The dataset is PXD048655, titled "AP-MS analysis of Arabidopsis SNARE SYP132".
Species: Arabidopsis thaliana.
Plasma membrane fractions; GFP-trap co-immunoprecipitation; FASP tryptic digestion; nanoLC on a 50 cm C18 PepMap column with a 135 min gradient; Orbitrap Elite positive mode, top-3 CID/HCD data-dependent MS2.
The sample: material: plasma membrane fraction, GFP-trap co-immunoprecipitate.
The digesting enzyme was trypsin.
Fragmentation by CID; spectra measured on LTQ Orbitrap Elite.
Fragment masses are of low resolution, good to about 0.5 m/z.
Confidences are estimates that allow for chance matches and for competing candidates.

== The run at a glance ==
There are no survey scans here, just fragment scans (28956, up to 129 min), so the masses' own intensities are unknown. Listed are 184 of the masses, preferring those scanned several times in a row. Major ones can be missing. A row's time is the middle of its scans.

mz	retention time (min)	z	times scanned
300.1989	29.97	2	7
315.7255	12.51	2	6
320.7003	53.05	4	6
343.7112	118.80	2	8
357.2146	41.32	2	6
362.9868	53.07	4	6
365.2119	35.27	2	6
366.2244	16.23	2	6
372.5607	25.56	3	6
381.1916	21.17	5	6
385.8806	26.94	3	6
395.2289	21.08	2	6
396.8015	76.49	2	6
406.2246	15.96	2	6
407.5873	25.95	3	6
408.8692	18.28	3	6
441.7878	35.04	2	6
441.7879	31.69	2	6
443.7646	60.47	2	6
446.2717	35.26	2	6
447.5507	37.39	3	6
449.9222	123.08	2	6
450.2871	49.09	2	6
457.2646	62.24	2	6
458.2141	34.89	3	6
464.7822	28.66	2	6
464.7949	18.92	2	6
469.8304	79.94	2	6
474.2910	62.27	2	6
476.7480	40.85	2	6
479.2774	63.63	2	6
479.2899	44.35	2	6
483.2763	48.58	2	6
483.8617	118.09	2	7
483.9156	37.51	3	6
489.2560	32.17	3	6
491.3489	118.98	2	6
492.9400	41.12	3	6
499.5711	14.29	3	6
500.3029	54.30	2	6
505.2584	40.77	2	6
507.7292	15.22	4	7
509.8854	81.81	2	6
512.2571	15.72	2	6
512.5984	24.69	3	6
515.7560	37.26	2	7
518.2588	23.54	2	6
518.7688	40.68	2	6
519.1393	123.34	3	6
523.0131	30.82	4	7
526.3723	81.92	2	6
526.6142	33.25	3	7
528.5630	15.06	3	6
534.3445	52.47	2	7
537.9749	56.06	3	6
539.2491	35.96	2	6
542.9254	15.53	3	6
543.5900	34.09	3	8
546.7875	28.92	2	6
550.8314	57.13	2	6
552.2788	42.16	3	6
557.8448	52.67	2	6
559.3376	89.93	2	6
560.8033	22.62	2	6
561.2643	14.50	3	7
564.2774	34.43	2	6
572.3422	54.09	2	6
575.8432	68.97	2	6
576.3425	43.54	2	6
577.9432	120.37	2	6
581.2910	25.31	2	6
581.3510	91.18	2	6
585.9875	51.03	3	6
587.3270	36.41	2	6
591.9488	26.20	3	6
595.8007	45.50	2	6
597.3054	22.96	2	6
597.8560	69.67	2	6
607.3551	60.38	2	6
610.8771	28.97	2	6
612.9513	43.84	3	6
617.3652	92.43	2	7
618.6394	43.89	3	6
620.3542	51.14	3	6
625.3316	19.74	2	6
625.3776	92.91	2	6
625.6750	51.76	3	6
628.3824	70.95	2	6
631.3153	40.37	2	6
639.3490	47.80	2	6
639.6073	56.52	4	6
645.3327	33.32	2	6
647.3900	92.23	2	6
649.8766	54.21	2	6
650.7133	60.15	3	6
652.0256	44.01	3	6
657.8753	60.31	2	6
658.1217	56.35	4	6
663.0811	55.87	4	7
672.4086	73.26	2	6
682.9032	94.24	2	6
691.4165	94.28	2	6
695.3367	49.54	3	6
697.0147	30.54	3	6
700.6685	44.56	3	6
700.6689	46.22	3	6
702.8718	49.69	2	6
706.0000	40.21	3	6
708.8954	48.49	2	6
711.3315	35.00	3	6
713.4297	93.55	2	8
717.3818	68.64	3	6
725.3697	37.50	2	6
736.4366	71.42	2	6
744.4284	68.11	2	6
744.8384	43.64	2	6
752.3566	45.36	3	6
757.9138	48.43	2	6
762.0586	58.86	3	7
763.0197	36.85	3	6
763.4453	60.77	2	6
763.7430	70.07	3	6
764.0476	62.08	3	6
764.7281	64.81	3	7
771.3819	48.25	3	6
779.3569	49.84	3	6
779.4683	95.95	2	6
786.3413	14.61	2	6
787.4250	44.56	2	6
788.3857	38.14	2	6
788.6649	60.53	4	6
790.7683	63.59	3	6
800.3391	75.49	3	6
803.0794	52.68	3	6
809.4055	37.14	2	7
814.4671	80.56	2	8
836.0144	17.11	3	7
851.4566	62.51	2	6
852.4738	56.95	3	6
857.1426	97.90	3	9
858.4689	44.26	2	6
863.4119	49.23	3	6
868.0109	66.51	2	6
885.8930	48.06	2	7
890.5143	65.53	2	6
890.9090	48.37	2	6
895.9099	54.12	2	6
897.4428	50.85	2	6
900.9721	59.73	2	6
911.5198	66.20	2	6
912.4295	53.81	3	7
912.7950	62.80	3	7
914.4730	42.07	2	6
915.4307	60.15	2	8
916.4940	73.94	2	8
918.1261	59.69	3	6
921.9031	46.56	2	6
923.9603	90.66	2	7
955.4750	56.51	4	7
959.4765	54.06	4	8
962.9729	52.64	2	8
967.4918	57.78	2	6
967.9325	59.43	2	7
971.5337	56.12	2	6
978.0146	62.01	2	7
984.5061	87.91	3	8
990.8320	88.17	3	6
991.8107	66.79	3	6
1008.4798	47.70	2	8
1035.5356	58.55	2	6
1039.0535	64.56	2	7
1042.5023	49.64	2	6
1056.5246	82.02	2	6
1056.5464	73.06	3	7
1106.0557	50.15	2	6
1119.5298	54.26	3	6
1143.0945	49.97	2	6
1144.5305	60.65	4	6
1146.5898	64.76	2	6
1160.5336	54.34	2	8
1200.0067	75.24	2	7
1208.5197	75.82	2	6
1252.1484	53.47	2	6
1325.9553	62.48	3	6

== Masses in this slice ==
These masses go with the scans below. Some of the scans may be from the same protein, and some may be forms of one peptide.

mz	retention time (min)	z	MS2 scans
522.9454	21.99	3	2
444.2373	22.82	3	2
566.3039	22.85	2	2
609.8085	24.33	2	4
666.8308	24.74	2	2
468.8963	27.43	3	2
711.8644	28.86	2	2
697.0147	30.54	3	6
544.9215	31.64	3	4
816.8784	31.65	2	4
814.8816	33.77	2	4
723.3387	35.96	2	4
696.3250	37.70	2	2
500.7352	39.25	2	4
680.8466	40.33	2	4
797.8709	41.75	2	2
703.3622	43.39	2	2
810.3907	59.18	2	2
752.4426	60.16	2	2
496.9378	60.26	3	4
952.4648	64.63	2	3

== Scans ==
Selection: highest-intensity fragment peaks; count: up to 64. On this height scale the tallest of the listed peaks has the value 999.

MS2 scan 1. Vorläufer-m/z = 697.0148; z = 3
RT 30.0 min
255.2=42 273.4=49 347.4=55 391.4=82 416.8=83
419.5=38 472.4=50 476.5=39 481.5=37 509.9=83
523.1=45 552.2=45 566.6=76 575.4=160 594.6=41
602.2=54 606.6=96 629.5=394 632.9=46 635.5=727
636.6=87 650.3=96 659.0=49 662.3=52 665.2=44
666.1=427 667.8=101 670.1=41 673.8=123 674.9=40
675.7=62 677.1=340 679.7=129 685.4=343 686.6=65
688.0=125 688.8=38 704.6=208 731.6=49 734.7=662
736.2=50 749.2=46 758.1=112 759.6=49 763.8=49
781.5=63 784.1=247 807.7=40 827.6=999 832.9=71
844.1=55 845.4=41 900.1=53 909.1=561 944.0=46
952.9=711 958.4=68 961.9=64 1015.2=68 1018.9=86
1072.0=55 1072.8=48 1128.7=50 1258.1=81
First choice: ANSYSVHGAALGEKEVEATR
Reliability: confident, 99%
Annotated peaks: b3 (273.4) | y3 (347.4) | y7^2 (416.8) | y4 (476.5) | y8^2 (481.5) | y9^2 (509.9) | y10^2 (566.6) | y5 (575.4) | y11^2 (602.2) | y17^3 (606.6) | b13^2 (629.5) | y13^2 (666.1) | y19-18^3 (667.8) | y19^3 (673.8) | y6 (704.6) | y14^2 (734.7) | b15^2 (758.1) | b7 (759.6) | y15^2 (784.1) | b16^2 (807.7) | y16^2 (827.6) | y17^2 (909.1) | y18^2 (952.9) | b19^2 (958.4) | y8 (961.9) | y9 (1018.9) | b12 (1128.7) | b13 (1258.1)

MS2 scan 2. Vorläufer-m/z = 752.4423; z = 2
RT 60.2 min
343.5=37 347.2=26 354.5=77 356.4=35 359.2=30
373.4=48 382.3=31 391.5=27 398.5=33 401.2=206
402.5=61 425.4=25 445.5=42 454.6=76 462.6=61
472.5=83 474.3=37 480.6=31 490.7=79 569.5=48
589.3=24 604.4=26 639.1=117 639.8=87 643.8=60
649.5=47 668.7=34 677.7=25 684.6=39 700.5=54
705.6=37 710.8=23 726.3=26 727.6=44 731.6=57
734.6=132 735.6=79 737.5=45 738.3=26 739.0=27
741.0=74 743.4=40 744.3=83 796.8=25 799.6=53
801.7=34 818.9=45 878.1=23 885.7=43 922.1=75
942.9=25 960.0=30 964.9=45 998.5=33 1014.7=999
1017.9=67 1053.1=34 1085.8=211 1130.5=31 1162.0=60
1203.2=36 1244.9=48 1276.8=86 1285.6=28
First choice: FASIAPVITLGSISK
Reliability: confident, 99%
Annotated peaks: b4-18 (401.2) | b5-18 (472.5) | y5-17 (474.3) | b6-18 (569.5) | y6 (604.4) | y7 (705.6) | b8 (799.6) | y10 (1014.7) | y11 (1085.8)

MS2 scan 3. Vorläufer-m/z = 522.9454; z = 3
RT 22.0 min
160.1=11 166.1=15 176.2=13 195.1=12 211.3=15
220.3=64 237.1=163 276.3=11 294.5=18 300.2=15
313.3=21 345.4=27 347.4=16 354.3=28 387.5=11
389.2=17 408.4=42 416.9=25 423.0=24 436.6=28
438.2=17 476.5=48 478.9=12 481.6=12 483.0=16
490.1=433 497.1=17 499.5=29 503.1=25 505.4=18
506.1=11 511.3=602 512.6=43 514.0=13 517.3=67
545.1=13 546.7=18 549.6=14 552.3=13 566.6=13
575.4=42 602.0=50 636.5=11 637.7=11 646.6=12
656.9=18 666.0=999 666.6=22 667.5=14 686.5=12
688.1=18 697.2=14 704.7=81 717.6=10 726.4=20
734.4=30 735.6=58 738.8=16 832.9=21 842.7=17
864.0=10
Relative to scan 1, the neutral mass is about 522.21 Da lighter. Recurring here: that scan's y4, y5, y6, y7^2 and y13^2. Shifted by that mass: scan 1's b7 to 237.1 (b2 here), b13 to 735.6 (b8 here).
First choice: VHGAALGEKEVEATR
Reliability: confident, 99%
Annotated peaks: b2 (237.1) | y7^2 (416.9) | b5 (436.6) | y4 (476.5) | y14^3 (490.1) | precursor-18^3 (517.3) | y5 (575.4) | y13^2 (666.0) | y6 (704.7) | b8 (735.6)

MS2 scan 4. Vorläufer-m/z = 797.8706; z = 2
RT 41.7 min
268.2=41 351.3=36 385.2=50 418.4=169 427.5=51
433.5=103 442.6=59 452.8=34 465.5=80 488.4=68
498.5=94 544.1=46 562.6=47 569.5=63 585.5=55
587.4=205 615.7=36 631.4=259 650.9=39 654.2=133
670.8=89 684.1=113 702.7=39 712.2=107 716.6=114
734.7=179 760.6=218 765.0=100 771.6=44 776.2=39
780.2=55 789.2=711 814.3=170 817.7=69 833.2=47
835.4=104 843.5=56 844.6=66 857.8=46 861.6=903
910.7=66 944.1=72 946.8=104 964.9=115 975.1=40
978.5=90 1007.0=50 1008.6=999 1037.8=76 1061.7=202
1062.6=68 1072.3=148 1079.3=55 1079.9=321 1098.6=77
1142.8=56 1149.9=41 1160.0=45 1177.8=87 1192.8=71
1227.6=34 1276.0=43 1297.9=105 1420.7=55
First choice: GDTEIAFTENVDQR
Reliability: confident, 99%
Annotated peaks: b4-18 (385.2) | y3 (418.4) | a5 (488.4) | b5-18 (498.5) | b6-18 (569.5) | b6 (587.4) | y5 (631.4) | y12^2 (712.2) | b7-18 (716.6) | b7 (734.7) | y6 (760.6) | precursor-18^2 (789.2) | b8-18 (817.7) | b8 (835.4) | y7-18 (843.5) | y7-17 (844.6) | y7 (861.6) | y8 (1008.6) | b10-17 or y9-18 (1061.7) | y9 (1079.9) | b11 (1177.8) | y10 (1192.8) | b13 (1420.7)

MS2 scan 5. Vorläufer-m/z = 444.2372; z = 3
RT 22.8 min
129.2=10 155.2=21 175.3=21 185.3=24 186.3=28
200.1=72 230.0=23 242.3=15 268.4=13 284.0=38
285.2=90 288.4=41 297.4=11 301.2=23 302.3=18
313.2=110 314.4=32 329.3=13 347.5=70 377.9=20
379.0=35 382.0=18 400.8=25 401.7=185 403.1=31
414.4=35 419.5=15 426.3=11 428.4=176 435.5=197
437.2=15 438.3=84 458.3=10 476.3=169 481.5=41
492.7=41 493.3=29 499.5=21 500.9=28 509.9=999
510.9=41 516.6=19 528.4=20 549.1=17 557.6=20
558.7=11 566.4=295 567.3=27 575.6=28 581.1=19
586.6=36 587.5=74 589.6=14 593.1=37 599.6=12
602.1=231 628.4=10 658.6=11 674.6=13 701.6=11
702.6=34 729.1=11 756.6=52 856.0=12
Relative to scan 1, the neutral mass is about 758.33 Da lighter. The peaks in common include that scan's y4, y9^2, y10^2 and y11^2. Shifted by that mass, divided by the ion's charge: that scan's b16^2 to 428.4 (b9^2 here).
First choice: GAALGEKEVEATR
Reliability: confident, 99%
Annotated peaks: b3 (200.1) | a4 (285.2) | b4 (313.2) | y11^3 (401.7) | b9^2 (428.4) | precursor-18^3 (438.3) | y4 (476.3) | b10^2 (492.7) | y9^2 (509.9) | b11^2 (528.4) | y10^2 (566.4) | y11^2 (602.1)

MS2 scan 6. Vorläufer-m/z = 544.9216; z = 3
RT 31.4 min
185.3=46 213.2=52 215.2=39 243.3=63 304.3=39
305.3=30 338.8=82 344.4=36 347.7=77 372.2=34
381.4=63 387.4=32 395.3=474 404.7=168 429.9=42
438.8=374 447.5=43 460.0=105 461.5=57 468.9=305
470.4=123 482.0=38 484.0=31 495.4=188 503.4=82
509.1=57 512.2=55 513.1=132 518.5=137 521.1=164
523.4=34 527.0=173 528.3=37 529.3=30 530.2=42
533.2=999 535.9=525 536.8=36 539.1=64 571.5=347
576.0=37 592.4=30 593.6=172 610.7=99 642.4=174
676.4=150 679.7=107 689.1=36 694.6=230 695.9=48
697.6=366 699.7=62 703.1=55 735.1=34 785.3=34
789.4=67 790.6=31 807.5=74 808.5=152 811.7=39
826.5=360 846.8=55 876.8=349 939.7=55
First choice: HTPEGATLESDW[+3.9949]SAK
Reliability: probable, 85%
Annotated peaks: b7-18^2 (338.8) | b8^2 (404.7) | b4-18 (447.5) | b9-18^2 (460.0) | b9^2 (468.9) | y8^2 (470.4) | y4 (495.4) | b10-18^2 (503.4) | y9^2 (521.1) | b6 (593.6) | y5 (610.7) | y6-18 (679.7) | b7 (694.6) | y6 (697.6) | b8 (807.5) | y7-18 (808.5) | y7 (826.5) | y8 (939.7)

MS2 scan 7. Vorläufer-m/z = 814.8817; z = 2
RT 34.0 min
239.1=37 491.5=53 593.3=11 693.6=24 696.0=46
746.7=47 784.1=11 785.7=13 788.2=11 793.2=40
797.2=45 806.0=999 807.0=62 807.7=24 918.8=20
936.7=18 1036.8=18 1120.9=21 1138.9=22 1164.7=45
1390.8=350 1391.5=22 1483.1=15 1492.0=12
Compared with scan 6, the neutral mass is about 3.99 Da lighter. The peaks in common include scan 6's b8. Shifted by that mass: that scan's y4 to 491.5, y6 to 693.6.
First choice: HTPEGATLESDWSAK
Reliability: confident, 99%
Annotated peaks: b2 (239.1) | y4 (491.5) | y6 (693.6) | y13^2 (696.0) | y14^2 (746.7) | precursor-18^2 (806.0) | b8 (807.7) | b9 (936.7) | y9 (1036.8) | b11-18 (1120.9) | b11 (1138.9) | y11 (1164.7) | y13 (1390.8)

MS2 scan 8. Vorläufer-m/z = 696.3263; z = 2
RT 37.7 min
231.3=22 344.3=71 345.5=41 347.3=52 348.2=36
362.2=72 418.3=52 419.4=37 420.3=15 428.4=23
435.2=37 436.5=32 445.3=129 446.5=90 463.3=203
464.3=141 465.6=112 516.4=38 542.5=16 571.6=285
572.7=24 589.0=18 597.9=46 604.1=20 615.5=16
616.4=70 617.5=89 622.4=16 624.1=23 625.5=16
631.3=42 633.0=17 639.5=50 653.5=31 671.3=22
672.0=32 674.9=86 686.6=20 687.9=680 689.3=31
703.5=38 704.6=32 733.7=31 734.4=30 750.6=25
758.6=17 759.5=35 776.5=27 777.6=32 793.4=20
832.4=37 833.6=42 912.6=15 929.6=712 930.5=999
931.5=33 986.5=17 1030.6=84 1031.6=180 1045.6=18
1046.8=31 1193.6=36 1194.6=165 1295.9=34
First choice: PTYTPESPGDATR
Reliability: confident, 99%
Annotated peaks: b3-18 (344.3) | y3 (347.3) | b3 (362.2) | a4 (435.2) | b4-18 or y4-17 (445.3) | b4 (463.3) | y9^2 (465.6) | y6 (616.4) | b6-18 (671.3) | b6 (689.3) | y7 (703.5) | b7 (776.5) | y8 (832.4) | y9 (929.6) | b9 (930.5) | b9 isotope (931.5) | y10 (1030.6) | b10 (1045.6) | y11 (1193.6)

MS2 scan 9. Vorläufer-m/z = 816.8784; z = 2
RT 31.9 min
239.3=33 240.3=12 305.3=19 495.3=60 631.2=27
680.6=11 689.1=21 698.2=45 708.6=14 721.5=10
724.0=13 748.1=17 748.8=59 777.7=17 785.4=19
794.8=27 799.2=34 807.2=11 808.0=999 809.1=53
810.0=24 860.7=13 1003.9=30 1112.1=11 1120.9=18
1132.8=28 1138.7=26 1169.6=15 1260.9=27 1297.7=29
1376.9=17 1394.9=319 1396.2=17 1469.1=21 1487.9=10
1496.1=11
Against scan 7, the neutral mass is about 3.99 Da heavier. The peaks in common include scan 7's b2 and b11. Moved by the same mass, divided by the ion's charge: scan 7's y4 to 495.3, y13 to 1394.9, y13^2 to 698.2, y14^2 to 748.8.
First choice: HTPEGATLESDW[+3.9949]SAK
Reliability: probable, 90%
Annotated peaks: b2 (239.3) | y3 (305.3) | y4 (495.3) | y13-18^2 (689.1) | y13^2 (698.2) | y14^2 (748.8) | precursor-18^2 (808.0) | b11 (1138.7) | y12 (1297.7) | y13 (1394.9)

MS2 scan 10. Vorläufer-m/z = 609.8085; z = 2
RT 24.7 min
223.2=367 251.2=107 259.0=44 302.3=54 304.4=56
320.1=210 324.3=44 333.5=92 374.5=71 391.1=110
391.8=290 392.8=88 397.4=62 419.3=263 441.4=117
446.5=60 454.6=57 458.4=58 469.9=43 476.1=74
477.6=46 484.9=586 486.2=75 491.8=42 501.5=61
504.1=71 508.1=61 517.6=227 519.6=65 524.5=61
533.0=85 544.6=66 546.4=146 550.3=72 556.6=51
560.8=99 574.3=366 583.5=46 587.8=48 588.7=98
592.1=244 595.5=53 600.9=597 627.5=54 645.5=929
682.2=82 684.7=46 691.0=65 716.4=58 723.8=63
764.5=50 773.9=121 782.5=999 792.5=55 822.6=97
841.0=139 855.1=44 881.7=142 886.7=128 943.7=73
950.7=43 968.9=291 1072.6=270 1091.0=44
First choice: SYSVHGAALGEK
Reliability: confident, 99%
Annotated peaks: a2 (223.2) | b2 (251.2) | y3 (333.5) | b4-18 (419.3) | y9^2 (441.4) | y4 (446.5) | y10^2 (484.9) | y5 (517.6) | a5 (546.4) | b5-18 (556.6) | b5 (574.3) | y6 (588.7) | precursor-18^2 (600.9) | y7-18 (627.5) | y7 (645.5) | b7-18 (684.7) | y8-18 (764.5) | y8 (782.5) | y9 (881.7) | b9 (886.7) | b10 (943.7) | y10-18 (950.7) | y10 (968.9) | b11 (1072.6)

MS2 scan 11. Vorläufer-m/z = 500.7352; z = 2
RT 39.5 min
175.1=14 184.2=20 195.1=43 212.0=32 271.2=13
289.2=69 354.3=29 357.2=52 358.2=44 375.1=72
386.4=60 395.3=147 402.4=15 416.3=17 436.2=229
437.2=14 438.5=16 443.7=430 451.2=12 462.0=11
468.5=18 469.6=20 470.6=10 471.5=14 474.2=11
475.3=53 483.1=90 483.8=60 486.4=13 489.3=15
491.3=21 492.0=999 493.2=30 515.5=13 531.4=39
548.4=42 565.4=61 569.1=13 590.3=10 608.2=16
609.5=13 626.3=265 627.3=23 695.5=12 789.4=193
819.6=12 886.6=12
First choice: NPYW[+3.9949]FNR
Reliability: probable, 90%
Annotated peaks: a2 (184.2) | b2-17 (195.1) | b2 (212.0) | y2 (289.2) | b3-18 (357.2) | b3 (375.1) | y5^2 (395.3) | y3 (436.2) | y3 isotope (437.2) | y6^2 (443.7) | precursor-18^2 (492.0) | b4-17 (548.4) | b4 (565.4) | y4 (626.3) | y4 isotope (627.3) | y5 (789.4)

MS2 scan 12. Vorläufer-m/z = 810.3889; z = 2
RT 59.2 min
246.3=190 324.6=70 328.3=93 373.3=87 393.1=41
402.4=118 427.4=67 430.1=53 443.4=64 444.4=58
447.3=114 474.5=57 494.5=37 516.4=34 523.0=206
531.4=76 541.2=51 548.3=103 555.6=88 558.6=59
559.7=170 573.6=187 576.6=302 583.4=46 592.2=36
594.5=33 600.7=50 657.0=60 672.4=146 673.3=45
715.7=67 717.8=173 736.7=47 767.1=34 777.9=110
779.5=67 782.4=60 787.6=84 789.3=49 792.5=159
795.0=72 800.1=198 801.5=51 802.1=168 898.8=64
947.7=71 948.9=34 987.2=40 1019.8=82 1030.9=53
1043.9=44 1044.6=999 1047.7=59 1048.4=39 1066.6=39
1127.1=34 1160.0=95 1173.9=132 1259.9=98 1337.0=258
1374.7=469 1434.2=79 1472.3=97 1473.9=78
First choice: WPYEPFQVPDDVK
Reliability: confident, 99%
Annotated peaks: y2 (246.3) | b3 (447.3) | y8^2 (474.5) | y9^2 (523.0) | a4 (548.3) | y5 (573.6) | b4 (576.6) | y6 (672.4) | y12^2 (717.8) | y7-18 (782.4) | a6 (792.5) | precursor-18^2 (801.5) | y8 (947.7) | y8 isotope (948.9) | y9 (1044.6) | b8 (1047.7) | y10 (1173.9) | b10 (1259.9) | y11 (1337.0) | b11 (1374.7) | b12 (1473.9)

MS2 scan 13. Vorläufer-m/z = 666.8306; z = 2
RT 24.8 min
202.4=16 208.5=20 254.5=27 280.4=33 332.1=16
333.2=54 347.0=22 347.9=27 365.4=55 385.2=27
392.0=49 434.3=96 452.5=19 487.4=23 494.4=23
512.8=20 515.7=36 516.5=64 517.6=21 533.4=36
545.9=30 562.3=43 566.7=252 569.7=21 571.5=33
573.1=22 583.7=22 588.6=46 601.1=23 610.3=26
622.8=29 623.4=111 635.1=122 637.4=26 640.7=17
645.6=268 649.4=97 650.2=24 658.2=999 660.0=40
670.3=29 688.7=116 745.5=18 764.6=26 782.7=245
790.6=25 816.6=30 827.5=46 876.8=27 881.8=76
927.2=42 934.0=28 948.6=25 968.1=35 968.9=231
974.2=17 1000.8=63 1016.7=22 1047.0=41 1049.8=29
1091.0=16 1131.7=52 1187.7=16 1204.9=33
Against scan 10, this peptide measures about 114.04 Da heavier. The peaks in common include that scan's y3, y6, y7, y8, y9 and y10. Shifted by that mass: scan 10's b2 to 365.4 (b3 here), b5 to 688.7 (b6 here), b9 to 1000.8 (b10 here).
First choice: NSYSVHGAALGEK
Reliability: confident, 99%
Annotated peaks: b2 (202.4) | y3 (333.2) | b3 (365.4) | y8^2 (392.0) | b4-18 (434.3) | b4 (452.5) | b5-18 (533.4) | y11^2 (566.7) | y6-17 (571.5) | y6 (588.6) | y7 (645.6) | precursor-18^2 (658.2) | b6 (688.7) | b7 (745.5) | y8-18 (764.6) | y8 (782.7) | b8 (816.6) | y9 (881.8) | y10 (968.9) | b10 (1000.8) | y11 (1131.7)

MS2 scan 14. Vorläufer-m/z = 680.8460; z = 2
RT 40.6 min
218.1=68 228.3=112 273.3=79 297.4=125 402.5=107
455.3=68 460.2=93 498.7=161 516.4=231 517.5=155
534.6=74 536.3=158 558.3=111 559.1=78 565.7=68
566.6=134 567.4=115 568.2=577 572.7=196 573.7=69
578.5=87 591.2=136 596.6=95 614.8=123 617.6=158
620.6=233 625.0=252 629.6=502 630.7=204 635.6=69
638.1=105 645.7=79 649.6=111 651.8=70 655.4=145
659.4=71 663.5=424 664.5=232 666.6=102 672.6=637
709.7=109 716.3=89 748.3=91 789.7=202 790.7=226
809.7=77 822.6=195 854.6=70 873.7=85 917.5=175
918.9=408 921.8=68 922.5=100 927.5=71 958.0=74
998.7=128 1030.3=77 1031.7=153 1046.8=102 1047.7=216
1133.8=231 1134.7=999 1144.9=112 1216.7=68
First choice: NLSQ[+0.9840]QC[+57.0215]LNALAK
Reliability: possible, 60%
Not ruled out: NLSQQ[+0.9840]C[+57.0215]LNALAK (unlikely, 30%)
Localization is not certain.
Annotated peaks (top candidate): b2 (228.3) | b3-18 (297.4) | y4 (402.5) | y5 (516.4) | b5 (572.7) | b5 isotope (573.7) | y6 (629.6) | y6 isotope (630.7) | y7 (789.7) | y8 (917.5) | y9 (1046.8) | y10 (1133.8)

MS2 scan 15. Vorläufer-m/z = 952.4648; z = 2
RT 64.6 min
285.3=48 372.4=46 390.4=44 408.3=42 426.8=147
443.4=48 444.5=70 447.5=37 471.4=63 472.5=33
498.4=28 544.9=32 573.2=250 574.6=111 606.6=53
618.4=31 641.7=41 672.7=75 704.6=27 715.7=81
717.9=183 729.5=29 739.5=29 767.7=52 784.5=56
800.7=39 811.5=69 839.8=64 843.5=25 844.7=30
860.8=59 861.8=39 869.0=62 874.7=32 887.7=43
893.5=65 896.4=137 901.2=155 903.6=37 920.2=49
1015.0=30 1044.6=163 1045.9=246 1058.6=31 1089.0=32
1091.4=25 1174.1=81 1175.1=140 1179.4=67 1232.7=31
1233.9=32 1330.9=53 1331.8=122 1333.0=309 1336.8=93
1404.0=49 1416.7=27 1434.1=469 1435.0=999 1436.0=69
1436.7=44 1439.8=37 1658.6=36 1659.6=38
Against scan 12, this peptide measures about 284.15 Da heavier. Recurring here: scan 12's y5, y6, y9 and y11. Shifted by that mass: scan 12's b8 to 1331.8 (b11 here).
First choice: NLGWPYEPFQVPDDVK
Reliability: confident, 99%
Annotated peaks: b3 (285.3) | a4 (443.4) | b4 (471.4) | y5 (573.2) | y6 (672.7) | y7 (800.7) | b7-17 (843.5) | y9 (1044.6) | b10 (1232.7) | b11 (1331.8) | y11 (1336.8) | y12 (1434.1)

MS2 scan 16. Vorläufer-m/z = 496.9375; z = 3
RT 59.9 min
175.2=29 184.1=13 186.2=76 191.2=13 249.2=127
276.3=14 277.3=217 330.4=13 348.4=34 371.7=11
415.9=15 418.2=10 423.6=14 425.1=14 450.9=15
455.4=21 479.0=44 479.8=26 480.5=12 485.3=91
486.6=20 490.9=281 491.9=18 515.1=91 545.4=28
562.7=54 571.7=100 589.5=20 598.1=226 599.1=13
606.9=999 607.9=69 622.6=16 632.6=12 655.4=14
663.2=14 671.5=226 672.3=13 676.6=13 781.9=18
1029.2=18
First choice: FEALGW[+3.9949]HVIWVK
Reliability: likely, 80%
Not ruled out: FEALGWHVIW[+3.9949]VK (unlikely, 10%)
Localization is not certain.
Annotated peaks (top candidate): a2 (249.2) | b2 (277.3) | b3 (348.4) | precursor-18^3 (490.9) | y8^2 (515.1) | y4 (545.4) | y9^2 (571.7) | y10-18^2 (598.1) | y10^2 (606.9) | y11^2 (671.5)

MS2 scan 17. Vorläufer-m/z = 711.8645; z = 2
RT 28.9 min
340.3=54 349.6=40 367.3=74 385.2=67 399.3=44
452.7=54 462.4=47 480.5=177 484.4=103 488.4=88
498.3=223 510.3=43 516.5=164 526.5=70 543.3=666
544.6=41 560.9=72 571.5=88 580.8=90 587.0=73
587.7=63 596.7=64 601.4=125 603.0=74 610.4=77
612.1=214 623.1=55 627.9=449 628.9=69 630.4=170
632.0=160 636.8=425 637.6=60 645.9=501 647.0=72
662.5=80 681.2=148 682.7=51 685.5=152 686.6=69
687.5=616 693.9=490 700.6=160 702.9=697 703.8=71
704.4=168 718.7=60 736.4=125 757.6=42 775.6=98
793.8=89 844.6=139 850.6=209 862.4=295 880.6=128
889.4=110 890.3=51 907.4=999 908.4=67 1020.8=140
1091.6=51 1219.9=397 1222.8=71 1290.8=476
First choice: VTTTIGYGSPNKAN
Reliability: confident, 99%
Annotated peaks: b4-18 (385.2) | a5 (488.4) | b5-18 (498.3) | b5 (516.5) | y5-17 (526.5) | y5 (543.3) | y12^2 (612.1) | y6 (630.4) | y13^2 (662.5) | y7 (687.5) | precursor-18^2 (702.9) | b7 (736.4) | b8-18 (775.6) | y8 (850.6) | b9 (880.6) | y9 (907.4) | y9 isotope (908.4) | y10 (1020.8) | b11 (1091.6) | b12 (1219.9) | y12 (1222.8) | b13 (1290.8)

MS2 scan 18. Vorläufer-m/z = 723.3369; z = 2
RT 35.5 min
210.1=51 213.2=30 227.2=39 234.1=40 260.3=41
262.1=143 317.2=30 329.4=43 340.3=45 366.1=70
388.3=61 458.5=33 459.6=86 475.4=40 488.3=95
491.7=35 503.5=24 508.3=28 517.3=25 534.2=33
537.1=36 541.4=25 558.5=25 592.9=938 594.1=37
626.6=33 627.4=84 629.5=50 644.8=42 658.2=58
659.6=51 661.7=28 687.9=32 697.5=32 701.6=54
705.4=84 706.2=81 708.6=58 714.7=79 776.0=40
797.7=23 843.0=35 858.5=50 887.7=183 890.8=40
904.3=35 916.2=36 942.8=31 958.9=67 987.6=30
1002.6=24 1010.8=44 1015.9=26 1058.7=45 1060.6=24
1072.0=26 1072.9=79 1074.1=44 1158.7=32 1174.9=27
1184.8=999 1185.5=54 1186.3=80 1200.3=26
First choice: TC[+57.0215]PEAEEAVAAAAR
Reliability: confident, 99%
Annotated peaks: b2 (262.1) | y4 (388.3) | y5 (459.6) | b4 (488.3) | y6 (558.5) | y12^2 (592.9) | y7 (629.5) | y9 (887.7) | b9 (987.6) | b10 (1058.7) | y12 (1184.8)

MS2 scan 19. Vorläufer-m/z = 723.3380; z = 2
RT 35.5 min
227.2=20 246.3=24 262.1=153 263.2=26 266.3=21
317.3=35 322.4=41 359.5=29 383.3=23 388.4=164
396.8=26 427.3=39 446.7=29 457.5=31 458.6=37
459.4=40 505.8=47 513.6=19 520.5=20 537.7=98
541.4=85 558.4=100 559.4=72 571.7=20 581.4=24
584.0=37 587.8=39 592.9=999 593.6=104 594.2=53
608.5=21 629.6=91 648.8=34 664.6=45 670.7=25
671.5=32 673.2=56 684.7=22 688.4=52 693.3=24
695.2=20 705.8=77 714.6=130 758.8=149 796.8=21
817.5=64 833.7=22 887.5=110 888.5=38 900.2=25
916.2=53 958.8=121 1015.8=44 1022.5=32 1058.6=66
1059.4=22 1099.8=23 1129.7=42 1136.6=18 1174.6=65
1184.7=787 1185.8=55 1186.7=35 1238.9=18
Same precursor as scan 18 and at about the same time. Recurring here: scan 18's b10, y4, y5, y6, y7, y9, y12 and y12^2.
First choice: TC[+57.0215]PEAEEAVAAAAR
Reliability: confident, 99%
Annotated peaks: y2 (246.3) | b2 (262.1) | y3 (317.3) | b3 (359.5) | y4 (388.4) | y5 (459.4) | b5-18 or y6-17 (541.4) | y6 (558.4) | y12^2 (592.9) | y7 (629.6) | b6 (688.4) | precursor-18^2 (714.6) | y8 (758.8) | b7 (817.5) | y9 (887.5) | y10 (958.8) | b10 (1058.6) | b10 isotope (1059.4) | b11 (1129.7) | y12 (1184.7) | y12 isotope (1185.8)

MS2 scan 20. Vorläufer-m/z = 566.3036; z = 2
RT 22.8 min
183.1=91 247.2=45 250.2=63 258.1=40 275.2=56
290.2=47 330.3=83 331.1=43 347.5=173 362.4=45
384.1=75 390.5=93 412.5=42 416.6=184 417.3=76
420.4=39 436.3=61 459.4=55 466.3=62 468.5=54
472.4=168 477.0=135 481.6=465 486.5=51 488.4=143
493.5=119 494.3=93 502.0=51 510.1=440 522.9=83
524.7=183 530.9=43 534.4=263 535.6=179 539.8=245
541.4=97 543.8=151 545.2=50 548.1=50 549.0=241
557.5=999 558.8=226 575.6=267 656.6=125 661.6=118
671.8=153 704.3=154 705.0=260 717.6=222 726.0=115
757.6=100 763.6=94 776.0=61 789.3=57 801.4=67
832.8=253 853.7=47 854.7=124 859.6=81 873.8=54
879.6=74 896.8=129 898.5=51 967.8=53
Compared with scan 1, this peptide measures about 957.43 Da lighter. The peaks in common include scan 1's y3, y5, y8^2 and y9^2.
First choice: LGEKEVEATR
Reliability: confident, 99%
Annotated peaks: y3 (347.5) | y4-17 (459.4) | y8^2 (481.6) | y9^2 (510.1) | y5 (575.6) | b6 (656.6) | y7 (832.8)

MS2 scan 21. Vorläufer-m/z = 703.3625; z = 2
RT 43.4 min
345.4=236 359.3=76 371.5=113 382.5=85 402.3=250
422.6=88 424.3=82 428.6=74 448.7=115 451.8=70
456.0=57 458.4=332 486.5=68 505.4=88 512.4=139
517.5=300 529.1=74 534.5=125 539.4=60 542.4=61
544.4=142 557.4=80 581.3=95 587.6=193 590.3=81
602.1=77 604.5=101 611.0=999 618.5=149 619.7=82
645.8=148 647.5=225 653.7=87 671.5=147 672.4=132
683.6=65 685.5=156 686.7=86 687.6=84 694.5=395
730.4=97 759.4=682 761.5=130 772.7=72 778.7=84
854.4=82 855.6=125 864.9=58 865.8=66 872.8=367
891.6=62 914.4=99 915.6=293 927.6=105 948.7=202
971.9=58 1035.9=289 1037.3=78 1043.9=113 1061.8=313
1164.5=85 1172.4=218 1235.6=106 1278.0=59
First choice: AVAEYLN[+0.9840]GELPTK
Reliability: unlikely, 30%
Annotated peaks: y3 (345.4) | b4 (371.5) | y4 (458.4) | b5 (534.5) | y5 (587.6) | y11^2 (618.5) | b6 (647.5) | precursor-18^2 (694.5) | y7 (759.4) | y8 (872.8) | b9 (948.7) | y9 (1035.9) | b10-18 (1043.9) | b10 (1061.8) | y11 (1235.6)

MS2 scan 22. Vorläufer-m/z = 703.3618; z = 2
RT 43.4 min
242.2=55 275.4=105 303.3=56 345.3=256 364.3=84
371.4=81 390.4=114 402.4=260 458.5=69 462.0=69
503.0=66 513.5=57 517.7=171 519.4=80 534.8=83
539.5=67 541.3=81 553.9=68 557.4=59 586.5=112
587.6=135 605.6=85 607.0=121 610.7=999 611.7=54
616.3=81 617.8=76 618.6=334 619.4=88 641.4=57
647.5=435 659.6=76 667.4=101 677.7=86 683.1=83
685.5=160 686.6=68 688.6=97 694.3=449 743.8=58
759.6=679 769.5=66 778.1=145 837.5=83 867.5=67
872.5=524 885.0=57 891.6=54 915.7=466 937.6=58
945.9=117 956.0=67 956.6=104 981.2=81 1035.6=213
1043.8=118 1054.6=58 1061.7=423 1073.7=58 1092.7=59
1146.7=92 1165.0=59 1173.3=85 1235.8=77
First choice: AVAEYLN[+0.9840]GELPTK
Reliability: probable, 95%
Annotated peaks: b3 (242.2) | y3 (345.3) | b4 or y7-18^2 (371.4) | y4 (458.5) | y5 (587.6) | y11^2 (618.6) | b6 (647.5) | precursor-18^2 (694.3) | y7 (759.6) | y8 (872.5) | y9 (1035.6) | b10 (1061.7) | y10-18 (1146.7) | y11 (1235.8)

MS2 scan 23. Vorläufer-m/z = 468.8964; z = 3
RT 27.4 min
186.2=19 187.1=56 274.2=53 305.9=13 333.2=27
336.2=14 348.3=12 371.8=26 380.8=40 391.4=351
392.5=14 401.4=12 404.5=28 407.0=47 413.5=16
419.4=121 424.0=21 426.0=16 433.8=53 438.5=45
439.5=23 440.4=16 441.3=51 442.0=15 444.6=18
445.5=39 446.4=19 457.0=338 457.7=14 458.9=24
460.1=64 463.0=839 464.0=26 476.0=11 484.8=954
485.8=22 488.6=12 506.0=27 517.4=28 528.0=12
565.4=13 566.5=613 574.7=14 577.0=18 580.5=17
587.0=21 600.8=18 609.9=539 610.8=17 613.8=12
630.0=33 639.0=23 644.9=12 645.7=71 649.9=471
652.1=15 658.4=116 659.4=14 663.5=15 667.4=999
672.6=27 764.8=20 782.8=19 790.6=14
Compared with scan 13, the neutral mass is about 72.02 Da heavier. Recurring here: scan 13's y3 and y11^2. Moved by the same mass: that scan's b2 to 274.2 (b3 here).
First choice: AN[+0.9840]SYSVHGAALGEK
Reliability: confident, 98%
Annotated peaks: b2 (187.1) | b3 (274.2) | y3 (333.2) | b7^2 (380.8) | b4-18 (419.4) | y9^2 (441.3) | precursor-18^3 (463.0) | y10^2 (484.8) | y5 (517.4) | y11^2 (566.5) | y12^2 (609.9) | b13^2 (630.0) | y13-18^2 (658.4) | y13^2 (667.4)

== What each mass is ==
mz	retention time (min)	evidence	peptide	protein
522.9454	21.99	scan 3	VHGAALGEKEVEATR	TKL-1 (or a close relative)
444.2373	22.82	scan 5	GAALGEKEVEATR	TKL-1 (or a close relative)
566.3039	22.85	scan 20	LGEKEVEATR	TKL-1 (or a close relative)
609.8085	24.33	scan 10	SYSVHGAALGEK	TKL-1 (or a close relative)
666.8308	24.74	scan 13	NSYSVHGAALGEK	TKL-1 (or a close relative)
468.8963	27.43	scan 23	AN[+0.9840]SYSVHGAALGEK	TKL-1 (or a close relative)
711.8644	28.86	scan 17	VTTTIGYGSPNKAN	TKL-1 (or a close relative)
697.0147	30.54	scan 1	ANSYSVHGAALGEKEVEATR	TKL-1 (or a close relative)
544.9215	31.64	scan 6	HTPEGATLESDW[+3.9949]SAK	TKL-1
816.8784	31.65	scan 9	HTPEGATLESDW[+3.9949]SAK	TKL-1
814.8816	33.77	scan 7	HTPEGATLESDWSAK	TKL-1
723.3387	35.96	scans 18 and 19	TC[+57.0215]PEAEEAVAAAAR	TAT3
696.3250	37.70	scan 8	PTYTPESPGDATR	TKL-1
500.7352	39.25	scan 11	NPYW[+3.9949]FNR	TKL-1 (or a close relative)
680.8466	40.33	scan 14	NLSQ[+0.9840]QC[+57.0215]LNALAK (site uncertain)	TKL-1 (or a close relative)
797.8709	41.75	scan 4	GDTEIAFTENVDQR	TKL-1
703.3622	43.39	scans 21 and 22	AVAEYLN[+0.9840]GELPTK	TAT3
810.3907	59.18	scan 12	WPYEPFQVPDDVK	TKL-1
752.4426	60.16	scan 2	FASIAPVITLGSISK	TAT3
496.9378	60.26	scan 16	FEALGW[+3.9949]HVIWVK (site uncertain)	TKL-1 (or a close relative)
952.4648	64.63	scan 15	NLGWPYEPFQVPDDVK	TKL-1

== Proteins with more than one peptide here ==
- Scans 1, 3, 4, 5, 6, 7, 8, 9, 10, 11, 12, 13, 14, 15, 16, 17, 20 and 23: 16 peptides of Transketolase-1, chloroplastic (TKL-1, Q8RWV0). These scans cover residues 128-134, 269-294, 322-353, 355-370, 376-390 and 422-446 of its 741 residues. 11 of the peptides could also come from a close relative.
- Scans 2, 18, 19 and 22: 3 peptides of Probable aminotransferase TAT3 (TAT3, Q9SK47). These scans cover residues 67-80, 99-111 and 246-260 of its 445 residues. Scan 21 may belong here too.